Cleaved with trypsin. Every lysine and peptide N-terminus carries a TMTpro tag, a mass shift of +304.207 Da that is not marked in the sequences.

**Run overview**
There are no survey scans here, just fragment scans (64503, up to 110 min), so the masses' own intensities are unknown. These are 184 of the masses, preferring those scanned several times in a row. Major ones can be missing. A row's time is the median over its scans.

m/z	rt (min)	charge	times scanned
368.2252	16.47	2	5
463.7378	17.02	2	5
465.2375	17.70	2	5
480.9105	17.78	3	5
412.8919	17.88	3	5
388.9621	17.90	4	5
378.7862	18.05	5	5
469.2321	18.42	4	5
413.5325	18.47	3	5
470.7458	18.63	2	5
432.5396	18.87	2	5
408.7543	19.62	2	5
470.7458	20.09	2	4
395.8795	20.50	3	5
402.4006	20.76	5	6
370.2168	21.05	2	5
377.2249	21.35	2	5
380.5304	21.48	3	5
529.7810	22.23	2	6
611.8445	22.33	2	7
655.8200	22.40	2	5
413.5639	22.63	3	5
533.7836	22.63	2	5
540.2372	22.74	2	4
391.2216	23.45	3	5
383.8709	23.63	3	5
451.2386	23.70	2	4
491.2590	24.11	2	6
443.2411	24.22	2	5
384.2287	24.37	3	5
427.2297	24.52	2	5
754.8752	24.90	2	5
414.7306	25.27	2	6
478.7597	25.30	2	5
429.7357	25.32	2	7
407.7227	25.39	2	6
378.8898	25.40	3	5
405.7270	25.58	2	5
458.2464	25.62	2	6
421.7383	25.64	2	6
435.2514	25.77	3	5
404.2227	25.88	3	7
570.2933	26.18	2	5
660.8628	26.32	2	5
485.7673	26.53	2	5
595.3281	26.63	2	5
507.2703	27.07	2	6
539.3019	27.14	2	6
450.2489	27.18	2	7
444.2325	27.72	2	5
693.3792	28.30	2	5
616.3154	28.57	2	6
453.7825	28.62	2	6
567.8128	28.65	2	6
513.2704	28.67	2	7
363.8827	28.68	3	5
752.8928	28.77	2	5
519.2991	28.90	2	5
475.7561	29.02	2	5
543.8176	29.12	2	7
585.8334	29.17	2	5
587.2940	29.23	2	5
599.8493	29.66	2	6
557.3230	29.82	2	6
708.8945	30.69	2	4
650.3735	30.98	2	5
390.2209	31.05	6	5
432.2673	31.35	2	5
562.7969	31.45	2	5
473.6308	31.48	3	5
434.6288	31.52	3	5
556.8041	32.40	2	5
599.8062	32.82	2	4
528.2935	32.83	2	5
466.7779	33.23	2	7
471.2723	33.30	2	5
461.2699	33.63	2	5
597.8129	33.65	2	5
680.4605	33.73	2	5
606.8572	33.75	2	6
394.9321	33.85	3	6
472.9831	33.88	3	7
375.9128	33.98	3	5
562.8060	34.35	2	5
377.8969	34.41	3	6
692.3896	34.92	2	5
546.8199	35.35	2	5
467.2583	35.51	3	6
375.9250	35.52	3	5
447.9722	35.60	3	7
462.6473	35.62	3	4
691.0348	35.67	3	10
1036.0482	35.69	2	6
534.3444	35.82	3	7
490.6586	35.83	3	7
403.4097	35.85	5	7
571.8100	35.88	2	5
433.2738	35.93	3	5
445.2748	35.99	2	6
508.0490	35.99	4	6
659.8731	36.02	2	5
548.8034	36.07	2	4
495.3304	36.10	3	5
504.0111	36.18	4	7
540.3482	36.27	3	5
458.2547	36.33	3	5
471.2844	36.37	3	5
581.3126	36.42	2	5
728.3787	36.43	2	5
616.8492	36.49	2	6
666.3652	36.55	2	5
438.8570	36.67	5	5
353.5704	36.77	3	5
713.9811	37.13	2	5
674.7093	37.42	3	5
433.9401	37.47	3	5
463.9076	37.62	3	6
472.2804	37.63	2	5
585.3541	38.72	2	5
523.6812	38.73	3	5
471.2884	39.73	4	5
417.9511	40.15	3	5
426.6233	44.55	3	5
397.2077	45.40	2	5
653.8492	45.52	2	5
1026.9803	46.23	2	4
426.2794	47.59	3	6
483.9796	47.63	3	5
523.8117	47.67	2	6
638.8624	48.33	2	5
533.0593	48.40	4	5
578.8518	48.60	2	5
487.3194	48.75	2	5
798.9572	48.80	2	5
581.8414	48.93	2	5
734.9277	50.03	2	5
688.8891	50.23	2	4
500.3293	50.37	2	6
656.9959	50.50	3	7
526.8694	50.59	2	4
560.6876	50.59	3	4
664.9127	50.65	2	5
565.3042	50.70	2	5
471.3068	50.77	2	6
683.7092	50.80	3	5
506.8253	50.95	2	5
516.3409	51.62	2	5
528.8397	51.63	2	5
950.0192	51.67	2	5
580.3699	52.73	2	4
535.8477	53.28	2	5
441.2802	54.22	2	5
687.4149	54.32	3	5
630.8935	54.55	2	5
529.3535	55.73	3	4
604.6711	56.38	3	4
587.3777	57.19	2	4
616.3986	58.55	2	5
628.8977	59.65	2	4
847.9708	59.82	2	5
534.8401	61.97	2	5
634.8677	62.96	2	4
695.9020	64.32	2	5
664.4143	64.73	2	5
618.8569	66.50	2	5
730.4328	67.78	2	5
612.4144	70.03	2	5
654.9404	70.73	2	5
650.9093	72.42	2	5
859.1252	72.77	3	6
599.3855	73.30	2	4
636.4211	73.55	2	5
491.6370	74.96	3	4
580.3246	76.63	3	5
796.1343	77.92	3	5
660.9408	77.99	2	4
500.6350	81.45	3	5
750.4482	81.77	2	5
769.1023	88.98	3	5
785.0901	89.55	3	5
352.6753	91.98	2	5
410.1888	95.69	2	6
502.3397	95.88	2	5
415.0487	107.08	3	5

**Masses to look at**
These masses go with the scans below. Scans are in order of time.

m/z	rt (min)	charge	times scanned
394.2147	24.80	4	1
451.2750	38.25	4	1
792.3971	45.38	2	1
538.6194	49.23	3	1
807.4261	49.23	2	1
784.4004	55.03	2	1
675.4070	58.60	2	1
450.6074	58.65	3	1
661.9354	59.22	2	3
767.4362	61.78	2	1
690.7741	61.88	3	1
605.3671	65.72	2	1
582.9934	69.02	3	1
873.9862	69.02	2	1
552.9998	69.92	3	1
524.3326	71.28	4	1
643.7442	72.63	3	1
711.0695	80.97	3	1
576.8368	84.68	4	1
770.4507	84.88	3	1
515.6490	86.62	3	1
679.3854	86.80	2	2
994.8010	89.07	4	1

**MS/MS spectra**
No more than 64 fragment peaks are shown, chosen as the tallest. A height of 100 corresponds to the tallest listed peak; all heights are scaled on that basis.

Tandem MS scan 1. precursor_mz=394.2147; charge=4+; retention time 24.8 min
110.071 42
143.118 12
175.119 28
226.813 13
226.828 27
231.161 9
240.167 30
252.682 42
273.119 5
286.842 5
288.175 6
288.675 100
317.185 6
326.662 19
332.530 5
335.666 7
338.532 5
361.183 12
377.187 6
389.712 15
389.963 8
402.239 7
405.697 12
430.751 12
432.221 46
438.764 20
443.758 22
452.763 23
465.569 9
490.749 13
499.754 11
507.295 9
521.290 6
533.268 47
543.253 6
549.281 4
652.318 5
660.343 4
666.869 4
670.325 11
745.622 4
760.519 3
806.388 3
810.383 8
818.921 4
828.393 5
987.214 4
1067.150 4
What it could be:
1. RDGIGTHTAADR - near certain, 99%
Fragment assignments: 110.071 (immonium H), 175.119 (y1), 231.161 (b1 2+), 273.119 (y2-NH3), 288.675 (b2 2+), 317.185 (b3 2+), 326.662 (y6-H2O 2+), 335.666 (y6 2+), 361.183 (y3), 377.187 (y7-H2O 2+), 389.712 (p-H2O 4+), 389.963 (p-H2O 4+ iso1), 402.239 (b5 2+), 405.697 (y8-H2O 2+), 432.221 (y4), 443.758 (b6-H2O 2+), 452.763 (b6 2+), 490.749 (y10-H2O 2+), 499.754 (y10 2+), 521.290 (b7 2+), 533.268 (y5), 652.318 (y6-H2O), 670.325 (y6), 810.383 (y8-H2O), 828.393 (y8)

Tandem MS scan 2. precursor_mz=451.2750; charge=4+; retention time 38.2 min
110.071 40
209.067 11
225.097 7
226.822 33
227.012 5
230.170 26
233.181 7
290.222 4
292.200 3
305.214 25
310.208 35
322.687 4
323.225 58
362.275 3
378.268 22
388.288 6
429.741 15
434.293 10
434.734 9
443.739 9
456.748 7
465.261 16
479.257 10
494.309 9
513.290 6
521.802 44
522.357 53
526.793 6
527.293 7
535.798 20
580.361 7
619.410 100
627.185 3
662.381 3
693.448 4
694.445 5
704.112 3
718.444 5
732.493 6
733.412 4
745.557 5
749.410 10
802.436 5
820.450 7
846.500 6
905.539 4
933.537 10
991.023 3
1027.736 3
What it could be:
1. LATQQSHIPAK - near certain, 99%
Fragment assignments: 110.071 (immonium H), 225.097 (internal SH), 305.214 (cleaved tag), 310.208 (y3 2+), 434.293 (y1-NH3), 522.357 (y2), 526.793 (b7-H2O 2+), 527.293 (b7-H2O 2+ iso1), 535.798 (b7 2+), 619.410 (y3), 718.444 (b4), 732.493 (y4), 846.500 (b5), 905.539 (a6), 933.537 (b6)

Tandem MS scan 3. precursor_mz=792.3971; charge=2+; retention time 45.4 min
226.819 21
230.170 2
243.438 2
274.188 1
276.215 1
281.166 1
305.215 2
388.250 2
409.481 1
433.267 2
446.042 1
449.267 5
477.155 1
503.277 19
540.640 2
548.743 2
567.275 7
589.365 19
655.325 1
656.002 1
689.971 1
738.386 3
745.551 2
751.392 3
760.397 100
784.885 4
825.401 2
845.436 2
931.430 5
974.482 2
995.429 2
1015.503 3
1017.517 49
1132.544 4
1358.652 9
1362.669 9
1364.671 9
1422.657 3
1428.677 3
What it could be:
1. M[+15.9949]DPESDTLTVR - very likely, 90%
Fragment assignments: 274.188 (y2), 305.215 (cleaved tag), 503.277 (b2-CH4SO), 567.275 (b2), 589.365 (y5), 760.397 (p-CH4SO 2+), 931.430 (b6-CH4SO), 995.429 (b6), 1017.517 (y9), 1132.544 (y10)

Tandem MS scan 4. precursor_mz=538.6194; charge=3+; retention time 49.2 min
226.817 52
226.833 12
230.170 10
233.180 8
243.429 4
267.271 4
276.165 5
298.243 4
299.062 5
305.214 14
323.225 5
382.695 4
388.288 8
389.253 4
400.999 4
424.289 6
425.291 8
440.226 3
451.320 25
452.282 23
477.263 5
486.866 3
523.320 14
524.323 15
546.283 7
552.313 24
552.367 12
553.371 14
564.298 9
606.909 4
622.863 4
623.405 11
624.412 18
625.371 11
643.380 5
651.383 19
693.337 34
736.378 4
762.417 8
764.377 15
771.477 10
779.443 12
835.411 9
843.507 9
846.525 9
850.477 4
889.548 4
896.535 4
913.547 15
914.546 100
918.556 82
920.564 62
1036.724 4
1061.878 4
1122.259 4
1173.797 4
What it could be:
1. DGSEAAQVYITR - near certain, 99%
Fragment assignments: 276.165 (y2), 305.214 (cleaved tag), 389.253 (y3), 477.263 (b2), 546.283 (b3-H2O), 552.313 (y4), 564.298 (b3), 651.383 (y5), 693.337 (b4), 736.378 (a5), 762.417 (y6-NH3), 764.377 (b5), 779.443 (y6), 835.411 (b6), 850.477 (y7)

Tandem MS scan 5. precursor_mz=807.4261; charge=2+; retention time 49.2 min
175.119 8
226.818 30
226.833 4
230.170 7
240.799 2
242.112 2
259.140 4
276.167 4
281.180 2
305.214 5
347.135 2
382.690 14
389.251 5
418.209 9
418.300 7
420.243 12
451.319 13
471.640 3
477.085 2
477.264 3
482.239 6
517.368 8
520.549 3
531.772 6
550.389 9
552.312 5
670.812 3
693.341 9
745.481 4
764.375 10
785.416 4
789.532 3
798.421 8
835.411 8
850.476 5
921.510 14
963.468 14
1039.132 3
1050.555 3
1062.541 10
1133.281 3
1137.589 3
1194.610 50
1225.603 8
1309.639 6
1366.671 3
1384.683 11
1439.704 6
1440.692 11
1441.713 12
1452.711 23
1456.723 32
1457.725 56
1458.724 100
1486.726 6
The same neutral mass as scan 4, at another charge and at about the same time. The peaks in common include scan 4's b2, b4, b5, b6, y2, y3, y4 and y7.
What it could be:
1. DGSEAAQVYITR - near certain, 99%
Fragment assignments: 175.119 (y1), 259.140 (y2-NH3), 276.167 (y2), 305.214 (cleaved tag), 389.251 (y3), 420.243 (b1), 477.264 (b2), 552.312 (y4), 693.341 (b4), 764.375 (b5), 798.421 (p-H2O 2+), 835.411 (b6), 850.476 (y7), 921.510 (y8), 963.468 (b7), 1050.555 (y9), 1062.541 (b8), 1137.589 (y10), 1194.610 (y11), 1225.603 (b9)

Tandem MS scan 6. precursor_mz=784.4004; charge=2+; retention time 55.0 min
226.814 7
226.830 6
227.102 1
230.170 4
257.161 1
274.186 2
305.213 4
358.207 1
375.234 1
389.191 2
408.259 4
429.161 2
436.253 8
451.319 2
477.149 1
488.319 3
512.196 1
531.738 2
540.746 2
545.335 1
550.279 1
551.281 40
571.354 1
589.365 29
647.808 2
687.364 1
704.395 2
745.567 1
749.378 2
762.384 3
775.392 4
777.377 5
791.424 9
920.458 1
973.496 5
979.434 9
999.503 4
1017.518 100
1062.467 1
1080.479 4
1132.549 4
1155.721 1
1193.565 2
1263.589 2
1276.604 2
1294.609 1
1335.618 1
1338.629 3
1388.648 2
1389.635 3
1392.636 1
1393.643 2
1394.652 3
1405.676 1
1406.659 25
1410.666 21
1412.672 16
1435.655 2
Relative to scan 3, the neutral mass is about 15.99 Da lighter. Recurring here: that scan's y2, y5, y9 and y10. Shifted by that mass: that scan's b2 to 551.281, b6 to 979.434.
What it could be:
1. MDPESDTLTVR - near certain, 99%
Fragment assignments: 227.102 (internal PE), 257.161 (y2-NH3), 274.186 (y2), 305.213 (cleaved tag), 358.207 (y3-NH3), 375.234 (y3), 408.259 (a1), 429.161 (internal DPES), 436.253 (b1), 488.319 (y4), 551.281 (b2), 571.354 (y5-H2O), 589.365 (y5), 687.364 (y6-NH3), 704.395 (y6), 749.378 (a4), 775.392 (p-H2O 2+), 777.377 (b4), 791.424 (y7), 920.458 (y8), 979.434 (b6), 999.503 (y9-H2O), 1017.518 (y9), 1062.467 (b7-H2O), 1080.479 (b7), 1132.549 (y10), 1193.565 (b8), 1276.604 (b9-H2O), 1294.609 (b9)

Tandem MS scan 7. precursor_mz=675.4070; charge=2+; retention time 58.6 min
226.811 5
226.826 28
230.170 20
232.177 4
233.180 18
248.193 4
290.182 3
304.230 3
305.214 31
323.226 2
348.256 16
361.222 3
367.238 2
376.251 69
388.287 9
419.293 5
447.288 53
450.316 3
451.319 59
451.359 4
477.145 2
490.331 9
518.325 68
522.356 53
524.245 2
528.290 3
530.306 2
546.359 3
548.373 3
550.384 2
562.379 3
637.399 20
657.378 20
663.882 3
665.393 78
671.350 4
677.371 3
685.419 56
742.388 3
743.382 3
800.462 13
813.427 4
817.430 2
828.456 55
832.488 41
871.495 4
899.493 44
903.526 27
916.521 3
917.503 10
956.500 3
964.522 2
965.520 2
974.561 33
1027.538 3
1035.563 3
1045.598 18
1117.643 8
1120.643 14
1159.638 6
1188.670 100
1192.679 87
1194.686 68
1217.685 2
What it could be:
1. AAAFYAK - near certain, 99%
Fragment assignments: 305.214 (cleaved tag), 348.256 (a1), 376.251 (b1), 419.293 (a2), 447.288 (b2), 451.319 (y1), 490.331 (a3), 518.325 (b3), 522.356 (y2), 637.399 (a4), 665.393 (b4), 685.419 (y3), 800.462 (a5), 828.456 (b5), 832.488 (y4), 871.495 (a6), 899.493 (b6), 903.526 (y5), 974.561 (y6)

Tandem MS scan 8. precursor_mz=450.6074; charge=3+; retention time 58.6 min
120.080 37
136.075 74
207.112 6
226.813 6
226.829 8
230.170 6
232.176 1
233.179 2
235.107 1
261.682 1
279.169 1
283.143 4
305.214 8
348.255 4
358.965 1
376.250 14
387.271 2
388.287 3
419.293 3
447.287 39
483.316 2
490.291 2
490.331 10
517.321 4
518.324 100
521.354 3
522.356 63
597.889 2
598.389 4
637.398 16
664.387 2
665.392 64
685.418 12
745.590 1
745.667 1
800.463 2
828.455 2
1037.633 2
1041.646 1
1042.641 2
The same neutral mass as scan 7, in a different charge state and at about the same time. Recurring here: scan 7's b1, b2, b3, b4, b5, y2 and y3.
What it could be:
1. AAAFYAK - very likely, 95%
Fragment assignments: 120.080 (immonium F), 136.075 (immonium Y), 207.112 (internal YA-CO), 235.107 (internal YA), 261.682 (y2 2+), 305.214 (cleaved tag), 348.255 (a1), 376.250 (b1), 419.293 (a2), 447.287 (b2), 490.331 (a3), 518.324 (b3), 522.356 (y2), 637.398 (a4), 665.392 (b4), 685.418 (y3), 800.463 (a5), 828.455 (b5)

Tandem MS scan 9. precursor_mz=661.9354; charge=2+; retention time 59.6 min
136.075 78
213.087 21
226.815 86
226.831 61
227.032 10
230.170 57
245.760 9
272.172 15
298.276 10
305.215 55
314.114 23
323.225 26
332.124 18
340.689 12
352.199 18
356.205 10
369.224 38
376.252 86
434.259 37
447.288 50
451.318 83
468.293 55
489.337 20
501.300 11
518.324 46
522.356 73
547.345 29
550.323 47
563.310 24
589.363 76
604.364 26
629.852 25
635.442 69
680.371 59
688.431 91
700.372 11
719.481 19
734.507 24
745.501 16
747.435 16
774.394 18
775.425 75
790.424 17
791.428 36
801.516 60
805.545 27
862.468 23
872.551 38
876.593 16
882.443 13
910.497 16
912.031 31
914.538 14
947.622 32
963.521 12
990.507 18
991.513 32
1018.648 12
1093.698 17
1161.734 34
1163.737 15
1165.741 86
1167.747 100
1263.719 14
What it could be:
1. AAAAVLAK - near certain, 99%
Fragment assignments: 305.215 (cleaved tag), 376.252 (b1), 447.288 (b2), 451.318 (y1), 518.324 (b3), 522.356 (y2), 589.363 (b4), 635.442 (y3), 688.431 (b5), 734.507 (y4), 801.516 (b6), 805.545 (y5), 872.551 (b7), 876.593 (y6), 947.622 (y7)

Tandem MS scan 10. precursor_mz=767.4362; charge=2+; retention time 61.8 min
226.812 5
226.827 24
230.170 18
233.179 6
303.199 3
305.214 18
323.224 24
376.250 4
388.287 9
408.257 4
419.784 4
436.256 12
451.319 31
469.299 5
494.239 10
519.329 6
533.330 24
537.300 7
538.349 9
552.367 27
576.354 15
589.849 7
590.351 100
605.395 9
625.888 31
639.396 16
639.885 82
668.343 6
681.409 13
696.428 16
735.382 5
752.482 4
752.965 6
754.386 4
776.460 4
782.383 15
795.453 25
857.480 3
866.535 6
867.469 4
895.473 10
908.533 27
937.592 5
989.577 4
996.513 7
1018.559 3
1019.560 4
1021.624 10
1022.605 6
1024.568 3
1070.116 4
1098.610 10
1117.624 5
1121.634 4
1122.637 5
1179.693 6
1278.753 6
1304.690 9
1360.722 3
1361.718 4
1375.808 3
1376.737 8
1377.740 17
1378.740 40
What it could be:
1. MTMNITSK - near certain, 99%
Fragment assignments: 305.214 (cleaved tag), 408.257 (a1), 436.256 (b1), 451.319 (y1), 537.300 (b2), 538.349 (y2), 639.396 (y3), 668.343 (b3), 752.482 (y4), 754.386 (a4), 782.383 (b4), 867.469 (a5), 895.473 (b5), 996.513 (b6), 1098.610 (y7)

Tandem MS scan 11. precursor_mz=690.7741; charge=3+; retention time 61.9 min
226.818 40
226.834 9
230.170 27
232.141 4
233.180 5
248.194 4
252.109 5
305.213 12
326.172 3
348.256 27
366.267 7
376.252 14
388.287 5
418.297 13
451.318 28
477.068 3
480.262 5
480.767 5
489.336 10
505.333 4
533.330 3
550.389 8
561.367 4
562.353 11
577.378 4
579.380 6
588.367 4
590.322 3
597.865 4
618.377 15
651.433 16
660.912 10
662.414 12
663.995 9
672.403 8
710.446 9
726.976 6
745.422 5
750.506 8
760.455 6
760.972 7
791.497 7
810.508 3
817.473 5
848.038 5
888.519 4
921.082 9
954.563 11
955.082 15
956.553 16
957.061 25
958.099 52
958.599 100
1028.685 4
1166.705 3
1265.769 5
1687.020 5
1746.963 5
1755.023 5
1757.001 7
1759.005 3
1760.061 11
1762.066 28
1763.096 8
What it could be:
1. ALEAAGAKVTVK - near certain, 99%
Fragment assignments: 305.213 (cleaved tag), 348.256 (a1), 376.252 (b1), 451.318 (y1), 489.336 (b2), 550.389 (y2), 561.367 (internal GAK), 618.377 (b3), 651.433 (y3), 660.912 (b8 2+), 710.446 (b9 2+), 726.976 (y9 2+), 750.506 (y4), 760.455 (b5), 760.972 (b10 2+), 791.497 (y10 2+), 810.508 (b11 2+), 817.473 (b6), 848.038 (y11 2+), 888.519 (b7)

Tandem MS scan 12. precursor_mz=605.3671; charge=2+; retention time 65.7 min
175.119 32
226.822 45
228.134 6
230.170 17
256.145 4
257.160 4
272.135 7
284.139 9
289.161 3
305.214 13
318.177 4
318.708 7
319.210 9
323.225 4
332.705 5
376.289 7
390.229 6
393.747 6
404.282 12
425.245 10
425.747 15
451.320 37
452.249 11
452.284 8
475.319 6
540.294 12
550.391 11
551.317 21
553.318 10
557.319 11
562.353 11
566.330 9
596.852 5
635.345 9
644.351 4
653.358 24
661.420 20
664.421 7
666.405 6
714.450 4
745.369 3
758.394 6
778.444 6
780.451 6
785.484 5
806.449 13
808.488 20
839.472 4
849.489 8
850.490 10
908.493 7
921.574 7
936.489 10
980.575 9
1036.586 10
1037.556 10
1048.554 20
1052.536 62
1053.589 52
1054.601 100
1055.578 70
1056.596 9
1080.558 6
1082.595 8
What it could be:
1. VASVFINR - near certain, 99%
Fragment assignments: 175.119 (y1), 272.135 (y2-NH3), 289.161 (y2), 305.214 (cleaved tag), 376.289 (a1), 404.282 (b1), 475.319 (b2), 562.353 (b3), 596.852 (p-NH3 2+), 661.420 (b4), 806.449 (y7), 808.488 (b5), 921.574 (b6)

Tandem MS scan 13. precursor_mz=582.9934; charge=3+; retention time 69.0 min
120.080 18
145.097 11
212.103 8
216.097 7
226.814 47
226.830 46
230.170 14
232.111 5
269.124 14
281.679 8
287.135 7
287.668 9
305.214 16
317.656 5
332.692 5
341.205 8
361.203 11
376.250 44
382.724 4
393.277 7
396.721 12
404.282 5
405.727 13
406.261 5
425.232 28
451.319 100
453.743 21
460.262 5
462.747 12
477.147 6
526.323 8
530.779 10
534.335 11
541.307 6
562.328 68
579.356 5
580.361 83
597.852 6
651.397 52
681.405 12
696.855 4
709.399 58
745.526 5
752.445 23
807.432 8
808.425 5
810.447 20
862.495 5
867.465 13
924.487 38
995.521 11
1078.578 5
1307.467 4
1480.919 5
What it could be:
1. AWFTGGATAEK - near certain, 99%
Fragment assignments: 120.080 (immonium F), 216.097 (internal TGG), 281.679 (y2-H2O 2+), 287.135 (internal TGGA), 305.214 (cleaved tag), 376.250 (b1), 451.319 (y1), 460.262 (y7-H2O 2+), 534.335 (a2), 562.328 (b2), 580.361 (y2), 651.397 (y3), 681.405 (a3), 709.399 (b3), 752.445 (y4), 810.447 (b4), 862.495 (y6-H2O), 867.465 (b5), 924.487 (b6), 995.521 (b7)

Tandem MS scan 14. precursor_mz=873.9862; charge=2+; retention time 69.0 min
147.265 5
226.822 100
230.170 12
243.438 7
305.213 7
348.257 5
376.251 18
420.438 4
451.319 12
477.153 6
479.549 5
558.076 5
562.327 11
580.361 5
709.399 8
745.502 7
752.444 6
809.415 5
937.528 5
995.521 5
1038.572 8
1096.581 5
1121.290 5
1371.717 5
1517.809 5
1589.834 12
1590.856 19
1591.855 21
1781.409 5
Same neutral mass as scan 13, in a different charge state and at about the same time. The peaks in common include scan 13's b1, b2, b3, b7, y1, y2 and y4.
What it could be:
1. AWFTGGATAEK - near certain, 99%
Fragment assignments: 305.213 (cleaved tag), 348.257 (a1), 376.251 (b1), 451.319 (y1), 562.327 (b2), 580.361 (y2), 709.399 (b3), 752.444 (y4), 937.528 (y7), 995.521 (b7), 1038.572 (y8), 1096.581 (b8), 1371.717 (y10)

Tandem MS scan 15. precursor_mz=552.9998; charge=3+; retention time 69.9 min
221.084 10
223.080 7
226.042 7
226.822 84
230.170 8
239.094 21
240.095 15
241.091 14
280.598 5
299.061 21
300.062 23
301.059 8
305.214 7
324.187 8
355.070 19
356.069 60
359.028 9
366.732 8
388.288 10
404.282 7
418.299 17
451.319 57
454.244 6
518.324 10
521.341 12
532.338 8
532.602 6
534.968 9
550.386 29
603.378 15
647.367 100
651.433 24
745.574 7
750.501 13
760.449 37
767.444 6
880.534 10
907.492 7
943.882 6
What it could be:
1. LNDIM[+15.9949]VTVK - near certain, 99%
Fragment assignments: 305.214 (cleaved tag), 418.299 (b1), 451.319 (y1), 532.338 (b2), 550.386 (y2), 647.367 (b3), 651.433 (y3), 750.501 (y4), 760.449 (b4), 907.492 (b5)

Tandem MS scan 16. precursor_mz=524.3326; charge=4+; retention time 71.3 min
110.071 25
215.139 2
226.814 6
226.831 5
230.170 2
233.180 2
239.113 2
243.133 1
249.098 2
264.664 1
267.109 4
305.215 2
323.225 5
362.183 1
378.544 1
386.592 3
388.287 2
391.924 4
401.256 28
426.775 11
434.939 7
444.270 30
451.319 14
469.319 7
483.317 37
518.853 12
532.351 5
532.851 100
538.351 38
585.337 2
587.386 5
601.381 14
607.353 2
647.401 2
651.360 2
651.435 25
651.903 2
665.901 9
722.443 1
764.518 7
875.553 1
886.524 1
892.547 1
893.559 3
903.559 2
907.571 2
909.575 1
What it could be:
1. DKLVHEILSK - near certain, 99%
Fragment assignments: 110.071 (immonium H), 215.139 (internal EI-CO), 239.113 (internal HE-CO), 243.133 (internal EI), 249.098 (internal HE-H2O), 267.109 (internal HE), 305.215 (cleaved tag), 401.256 (b5 3+), 426.775 (b2 2+), 444.270 (b6 3+), 451.319 (y1), 483.317 (b3 2+), 532.851 (b4 2+), 538.351 (y2), 601.381 (b5 2+), 651.435 (y3), 665.901 (b6 2+), 722.443 (b7 2+), 764.518 (y4), 875.553 (y5-H2O), 893.559 (y5)

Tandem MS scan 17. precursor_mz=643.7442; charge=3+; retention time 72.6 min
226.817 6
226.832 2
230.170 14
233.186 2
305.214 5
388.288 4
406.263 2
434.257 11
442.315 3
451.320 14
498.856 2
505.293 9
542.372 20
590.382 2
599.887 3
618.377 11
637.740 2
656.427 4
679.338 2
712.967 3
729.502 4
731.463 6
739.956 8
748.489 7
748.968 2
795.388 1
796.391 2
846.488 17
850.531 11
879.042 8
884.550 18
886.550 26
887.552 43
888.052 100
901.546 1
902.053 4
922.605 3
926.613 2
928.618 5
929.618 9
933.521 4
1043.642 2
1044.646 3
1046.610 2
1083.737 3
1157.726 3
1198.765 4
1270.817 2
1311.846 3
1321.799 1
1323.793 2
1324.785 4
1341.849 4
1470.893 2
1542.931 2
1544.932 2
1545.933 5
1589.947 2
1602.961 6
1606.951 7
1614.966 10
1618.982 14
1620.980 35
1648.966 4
What it could be:
1. EALLDSLKK - near certain, 99%
Fragment assignments: 305.214 (cleaved tag), 406.263 (a1), 434.257 (b1), 442.315 (y2 2+), 451.320 (y1), 498.856 (y3 2+), 505.293 (b2), 542.372 (y4 2+), 590.382 (a3), 599.887 (y5 2+), 618.377 (b3), 637.740 (p-H2O 3+), 656.427 (y6 2+), 712.967 (y7 2+), 731.463 (b4), 739.956 (b8 2+), 748.489 (y8 2+), 846.488 (b5), 933.521 (b6), 1046.610 (b7), 1083.737 (y4), 1198.765 (y5), 1311.846 (y6)

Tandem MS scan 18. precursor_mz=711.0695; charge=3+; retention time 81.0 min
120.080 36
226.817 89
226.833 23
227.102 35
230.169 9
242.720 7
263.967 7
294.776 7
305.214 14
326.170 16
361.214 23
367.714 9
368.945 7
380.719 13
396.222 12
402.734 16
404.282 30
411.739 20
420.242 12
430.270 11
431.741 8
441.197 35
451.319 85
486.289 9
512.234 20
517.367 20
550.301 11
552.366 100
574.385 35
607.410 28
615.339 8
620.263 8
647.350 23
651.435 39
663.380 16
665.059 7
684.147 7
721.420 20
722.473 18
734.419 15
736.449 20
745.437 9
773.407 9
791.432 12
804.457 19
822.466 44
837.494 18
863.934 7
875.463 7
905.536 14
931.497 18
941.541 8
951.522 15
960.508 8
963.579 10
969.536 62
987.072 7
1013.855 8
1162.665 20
What it could be:
1. VLGM[+15.9949]TFPEVDAVTK - near certain, 99%
Fragment assignments: 120.080 (immonium F), 227.102 (internal PE), 305.214 (cleaved tag), 326.170 (internal PEV), 404.282 (b1), 441.197 (internal PEVD), 451.319 (y1), 512.234 (internal PEVDA), 517.367 (b2), 552.366 (y2), 574.385 (b3), 651.435 (y3), 721.420 (b4), 722.473 (y4), 804.457 (b5-H2O), 822.466 (b5), 837.494 (y5), 905.536 (b6-CH4SO), 941.541 (a6), 951.522 (b6-H2O), 969.536 (b6), 1162.665 (y8)

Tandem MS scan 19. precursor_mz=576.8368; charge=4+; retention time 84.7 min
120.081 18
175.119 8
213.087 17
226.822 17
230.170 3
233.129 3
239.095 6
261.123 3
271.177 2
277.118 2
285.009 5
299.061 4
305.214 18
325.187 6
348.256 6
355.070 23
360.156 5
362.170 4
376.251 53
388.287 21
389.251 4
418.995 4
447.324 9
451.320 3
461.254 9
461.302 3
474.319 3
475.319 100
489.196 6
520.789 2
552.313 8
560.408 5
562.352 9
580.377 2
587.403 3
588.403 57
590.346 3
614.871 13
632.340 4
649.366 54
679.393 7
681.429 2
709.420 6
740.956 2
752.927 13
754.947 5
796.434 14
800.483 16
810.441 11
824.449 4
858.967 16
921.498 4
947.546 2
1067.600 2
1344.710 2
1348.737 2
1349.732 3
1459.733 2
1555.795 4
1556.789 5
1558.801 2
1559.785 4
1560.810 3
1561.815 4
What it could be:
1. AVLPDFEKFPYTIR - near certain, 99%
Fragment assignments: 120.081 (immonium F), 175.119 (y1), 213.087 (internal PD), 233.129 (internal PY-CO), 261.123 (internal PY), 271.177 (y2-NH3), 277.118 (internal FE), 305.214 (cleaved tag), 325.187 (y5 2+), 348.256 (a1), 360.156 (internal PDF), 362.170 (internal PYT), 376.251 (b1), 389.251 (y3), 447.324 (a2), 475.319 (b2), 489.196 (internal PDFE), 552.313 (y4), 560.408 (a3), 562.352 (internal EK), 580.377 (internal KF), 588.403 (b3), 614.871 (y7 2+), 632.340 (y5-NH3), 649.366 (y5), 679.393 (y8 2+), 709.420 (internal FEK), 752.927 (y9 2+), 754.947 (b8 2+), 796.434 (y6), 800.483 (b5), 810.441 (y10 2+), 824.449 (internal DFEK), 858.967 (y11 2+), 921.498 (internal PDFEK), 947.546 (b6)

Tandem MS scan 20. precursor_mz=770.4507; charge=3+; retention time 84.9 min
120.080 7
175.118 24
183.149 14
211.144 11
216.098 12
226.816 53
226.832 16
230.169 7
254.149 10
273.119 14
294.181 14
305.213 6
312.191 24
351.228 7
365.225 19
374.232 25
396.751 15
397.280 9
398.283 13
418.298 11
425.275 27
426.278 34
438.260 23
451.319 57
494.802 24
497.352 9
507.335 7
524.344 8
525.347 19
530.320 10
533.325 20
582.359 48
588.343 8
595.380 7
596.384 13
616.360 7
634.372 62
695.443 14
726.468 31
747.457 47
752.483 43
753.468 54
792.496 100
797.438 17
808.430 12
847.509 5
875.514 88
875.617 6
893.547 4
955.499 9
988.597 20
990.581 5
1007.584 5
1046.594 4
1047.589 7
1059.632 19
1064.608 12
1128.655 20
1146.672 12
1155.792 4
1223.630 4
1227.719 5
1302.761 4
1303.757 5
What it could be:
1. IDTLQLASVGNTPLMK - near certain, 99%
Fragment assignments: 183.149 (internal PL-CO), 211.144 (internal PL), 216.098 (internal NT), 273.119 (internal GNT), 294.181 (internal TPL-H2O), 305.213 (cleaved tag), 312.191 (internal TPL), 396.751 (y4 2+), 418.298 (b1), 451.319 (y1), 533.325 (b2), 582.359 (y2), 616.360 (b3-H2O), 634.372 (b3), 695.443 (y3), 747.457 (b4), 792.496 (y4), 875.514 (b5), 893.547 (y5), 988.597 (b6), 1007.584 (y6), 1046.594 (y7-H2O), 1047.589 (y7-NH3), 1059.632 (b7), 1064.608 (y7), 1128.655 (b8-H2O), 1146.672 (b8), 1227.719 (b9-H2O), 1302.761 (b10), 1303.757 (b10 iso1)

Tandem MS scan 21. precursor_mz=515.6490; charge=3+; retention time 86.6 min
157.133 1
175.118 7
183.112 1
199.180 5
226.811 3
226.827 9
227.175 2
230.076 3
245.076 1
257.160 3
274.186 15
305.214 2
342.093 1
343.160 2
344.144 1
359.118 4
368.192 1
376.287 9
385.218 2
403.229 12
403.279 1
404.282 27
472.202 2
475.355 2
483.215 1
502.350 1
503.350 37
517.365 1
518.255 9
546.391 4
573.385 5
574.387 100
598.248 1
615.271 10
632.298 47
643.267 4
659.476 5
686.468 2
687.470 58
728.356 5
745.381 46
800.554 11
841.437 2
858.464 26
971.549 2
What it could be:
1. VVAILLNDEVR - near certain, 99%
Fragment assignments: 175.118 (y1), 199.180 (internal IL-CO), 227.175 (internal IL), 230.076 (internal ND), 245.076 (internal DE), 257.160 (y2-NH3), 274.186 (y2), 305.214 (cleaved tag), 343.160 (internal LND), 344.144 (internal DEV), 359.118 (internal NDE), 376.287 (a1), 385.218 (y3-H2O), 403.229 (y3), 404.282 (b1), 472.202 (internal LNDE), 475.355 (a2), 503.350 (b2), 518.255 (y4), 546.391 (a3), 574.387 (b3), 615.271 (y5-NH3), 632.298 (y5), 659.476 (a4), 687.470 (b4), 728.356 (y6-NH3), 745.381 (y6), 800.554 (b5), 841.437 (y7-NH3), 858.464 (y7), 971.549 (y8)

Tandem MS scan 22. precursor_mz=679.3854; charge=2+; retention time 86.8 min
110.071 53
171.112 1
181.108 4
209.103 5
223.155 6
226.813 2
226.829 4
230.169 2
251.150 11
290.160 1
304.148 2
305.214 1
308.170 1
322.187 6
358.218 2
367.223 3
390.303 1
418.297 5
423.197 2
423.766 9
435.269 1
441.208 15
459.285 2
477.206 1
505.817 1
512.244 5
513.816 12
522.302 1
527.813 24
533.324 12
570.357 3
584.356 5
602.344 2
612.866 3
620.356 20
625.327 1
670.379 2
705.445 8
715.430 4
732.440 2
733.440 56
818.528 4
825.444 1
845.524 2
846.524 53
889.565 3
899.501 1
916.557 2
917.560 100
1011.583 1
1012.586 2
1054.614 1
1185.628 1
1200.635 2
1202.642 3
What it could be:
1. LDSLLAHLGD - near certain, 99%
Fragment assignments: 110.071 (immonium H), 171.112 (internal LG), 181.108 (internal AH-CO), 209.103 (internal AH), 223.155 (internal HL-CO), 251.150 (internal HL), 304.148 (y3), 305.214 (cleaved tag), 308.170 (internal HLG), 322.187 (internal LAH), 390.303 (a1), 418.297 (b1), 423.197 (y4-H2O), 435.269 (internal LLAH), 441.208 (y4), 512.244 (y5), 527.813 (b7 2+), 533.324 (b2), 584.356 (b8 2+), 602.344 (b3-H2O), 612.866 (b9 2+), 620.356 (b3), 625.327 (y6), 670.379 (p-H2O 2+), 705.445 (a4), 715.430 (b4-H2O), 733.440 (b4), 818.528 (a5), 825.444 (y8), 846.524 (b5), 889.565 (a6), 917.560 (b6), 1054.614 (b7)

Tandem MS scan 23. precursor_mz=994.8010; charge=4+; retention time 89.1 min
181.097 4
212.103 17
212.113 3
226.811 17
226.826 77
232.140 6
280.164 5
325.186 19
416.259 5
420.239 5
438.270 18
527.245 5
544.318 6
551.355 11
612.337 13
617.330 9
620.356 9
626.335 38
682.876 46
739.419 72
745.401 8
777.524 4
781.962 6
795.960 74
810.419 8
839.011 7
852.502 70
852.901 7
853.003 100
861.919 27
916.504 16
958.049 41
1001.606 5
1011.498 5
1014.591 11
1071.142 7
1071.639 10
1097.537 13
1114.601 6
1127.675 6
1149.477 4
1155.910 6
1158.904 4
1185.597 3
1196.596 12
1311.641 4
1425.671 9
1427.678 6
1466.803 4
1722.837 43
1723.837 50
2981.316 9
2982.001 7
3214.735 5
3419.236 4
What it could be:
1. DISPQAPTHILIIPNILIPTVNDVSAEHEQALGR - near certain, 99%
Fragment assignments: 212.103 (internal PN), 232.140 (y2), 325.186 (internal IPN), 416.259 (y4), 420.239 (b1), 438.270 (internal IIPN), 527.245 (internal PTVND), 544.318 (y5), 551.355 (internal PNILI), 617.330 (b9-H2O 2+), 620.356 (b3), 626.335 (b9 2+), 682.876 (b10 2+), 739.419 (b11 2+), 795.960 (b12 2+), 810.419 (y7), 852.502 (b13 2+), 853.003 (b13 2+ iso1), 861.919 (y16 2+), 916.504 (b6), 958.049 (b15 2+), 1014.591 (b16 2+), 1071.142 (b17 2+), 1071.639 (b17 2+ iso1), 1097.537 (y10), 1114.601 (b8), 1127.675 (b18 2+), 1196.596 (y11), 1425.671 (y13), 1722.837 (y16), 1723.837 (y16 iso1)

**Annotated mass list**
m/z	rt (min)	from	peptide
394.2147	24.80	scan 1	RDGIGTHTAADR
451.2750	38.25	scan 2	LATQQSHIPAK
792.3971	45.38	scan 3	M[+15.9949]DPESDTLTVR
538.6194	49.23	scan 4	DGSEAAQVYITR
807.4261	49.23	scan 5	DGSEAAQVYITR
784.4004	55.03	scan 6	MDPESDTLTVR
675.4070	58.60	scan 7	AAAFYAK
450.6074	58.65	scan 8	AAAFYAK
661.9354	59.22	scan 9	AAAAVLAK
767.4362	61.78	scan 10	MTMNITSK
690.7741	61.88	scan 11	ALEAAGAKVTVK
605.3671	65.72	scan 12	VASVFINR
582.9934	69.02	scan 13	AWFTGGATAEK
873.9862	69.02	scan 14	AWFTGGATAEK
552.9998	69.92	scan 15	LNDIM[+15.9949]VTVK
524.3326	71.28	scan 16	DKLVHEILSK
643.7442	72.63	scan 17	EALLDSLKK
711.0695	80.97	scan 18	VLGM[+15.9949]TFPEVDAVTK
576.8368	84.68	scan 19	AVLPDFEKFPYTIR
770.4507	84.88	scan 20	IDTLQLASVGNTPLMK
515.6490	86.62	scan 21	VVAILLNDEVR
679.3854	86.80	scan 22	LDSLLAHLGD
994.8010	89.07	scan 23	DISPQAPTHILIIPNILIPTVNDVSAEHEQALGR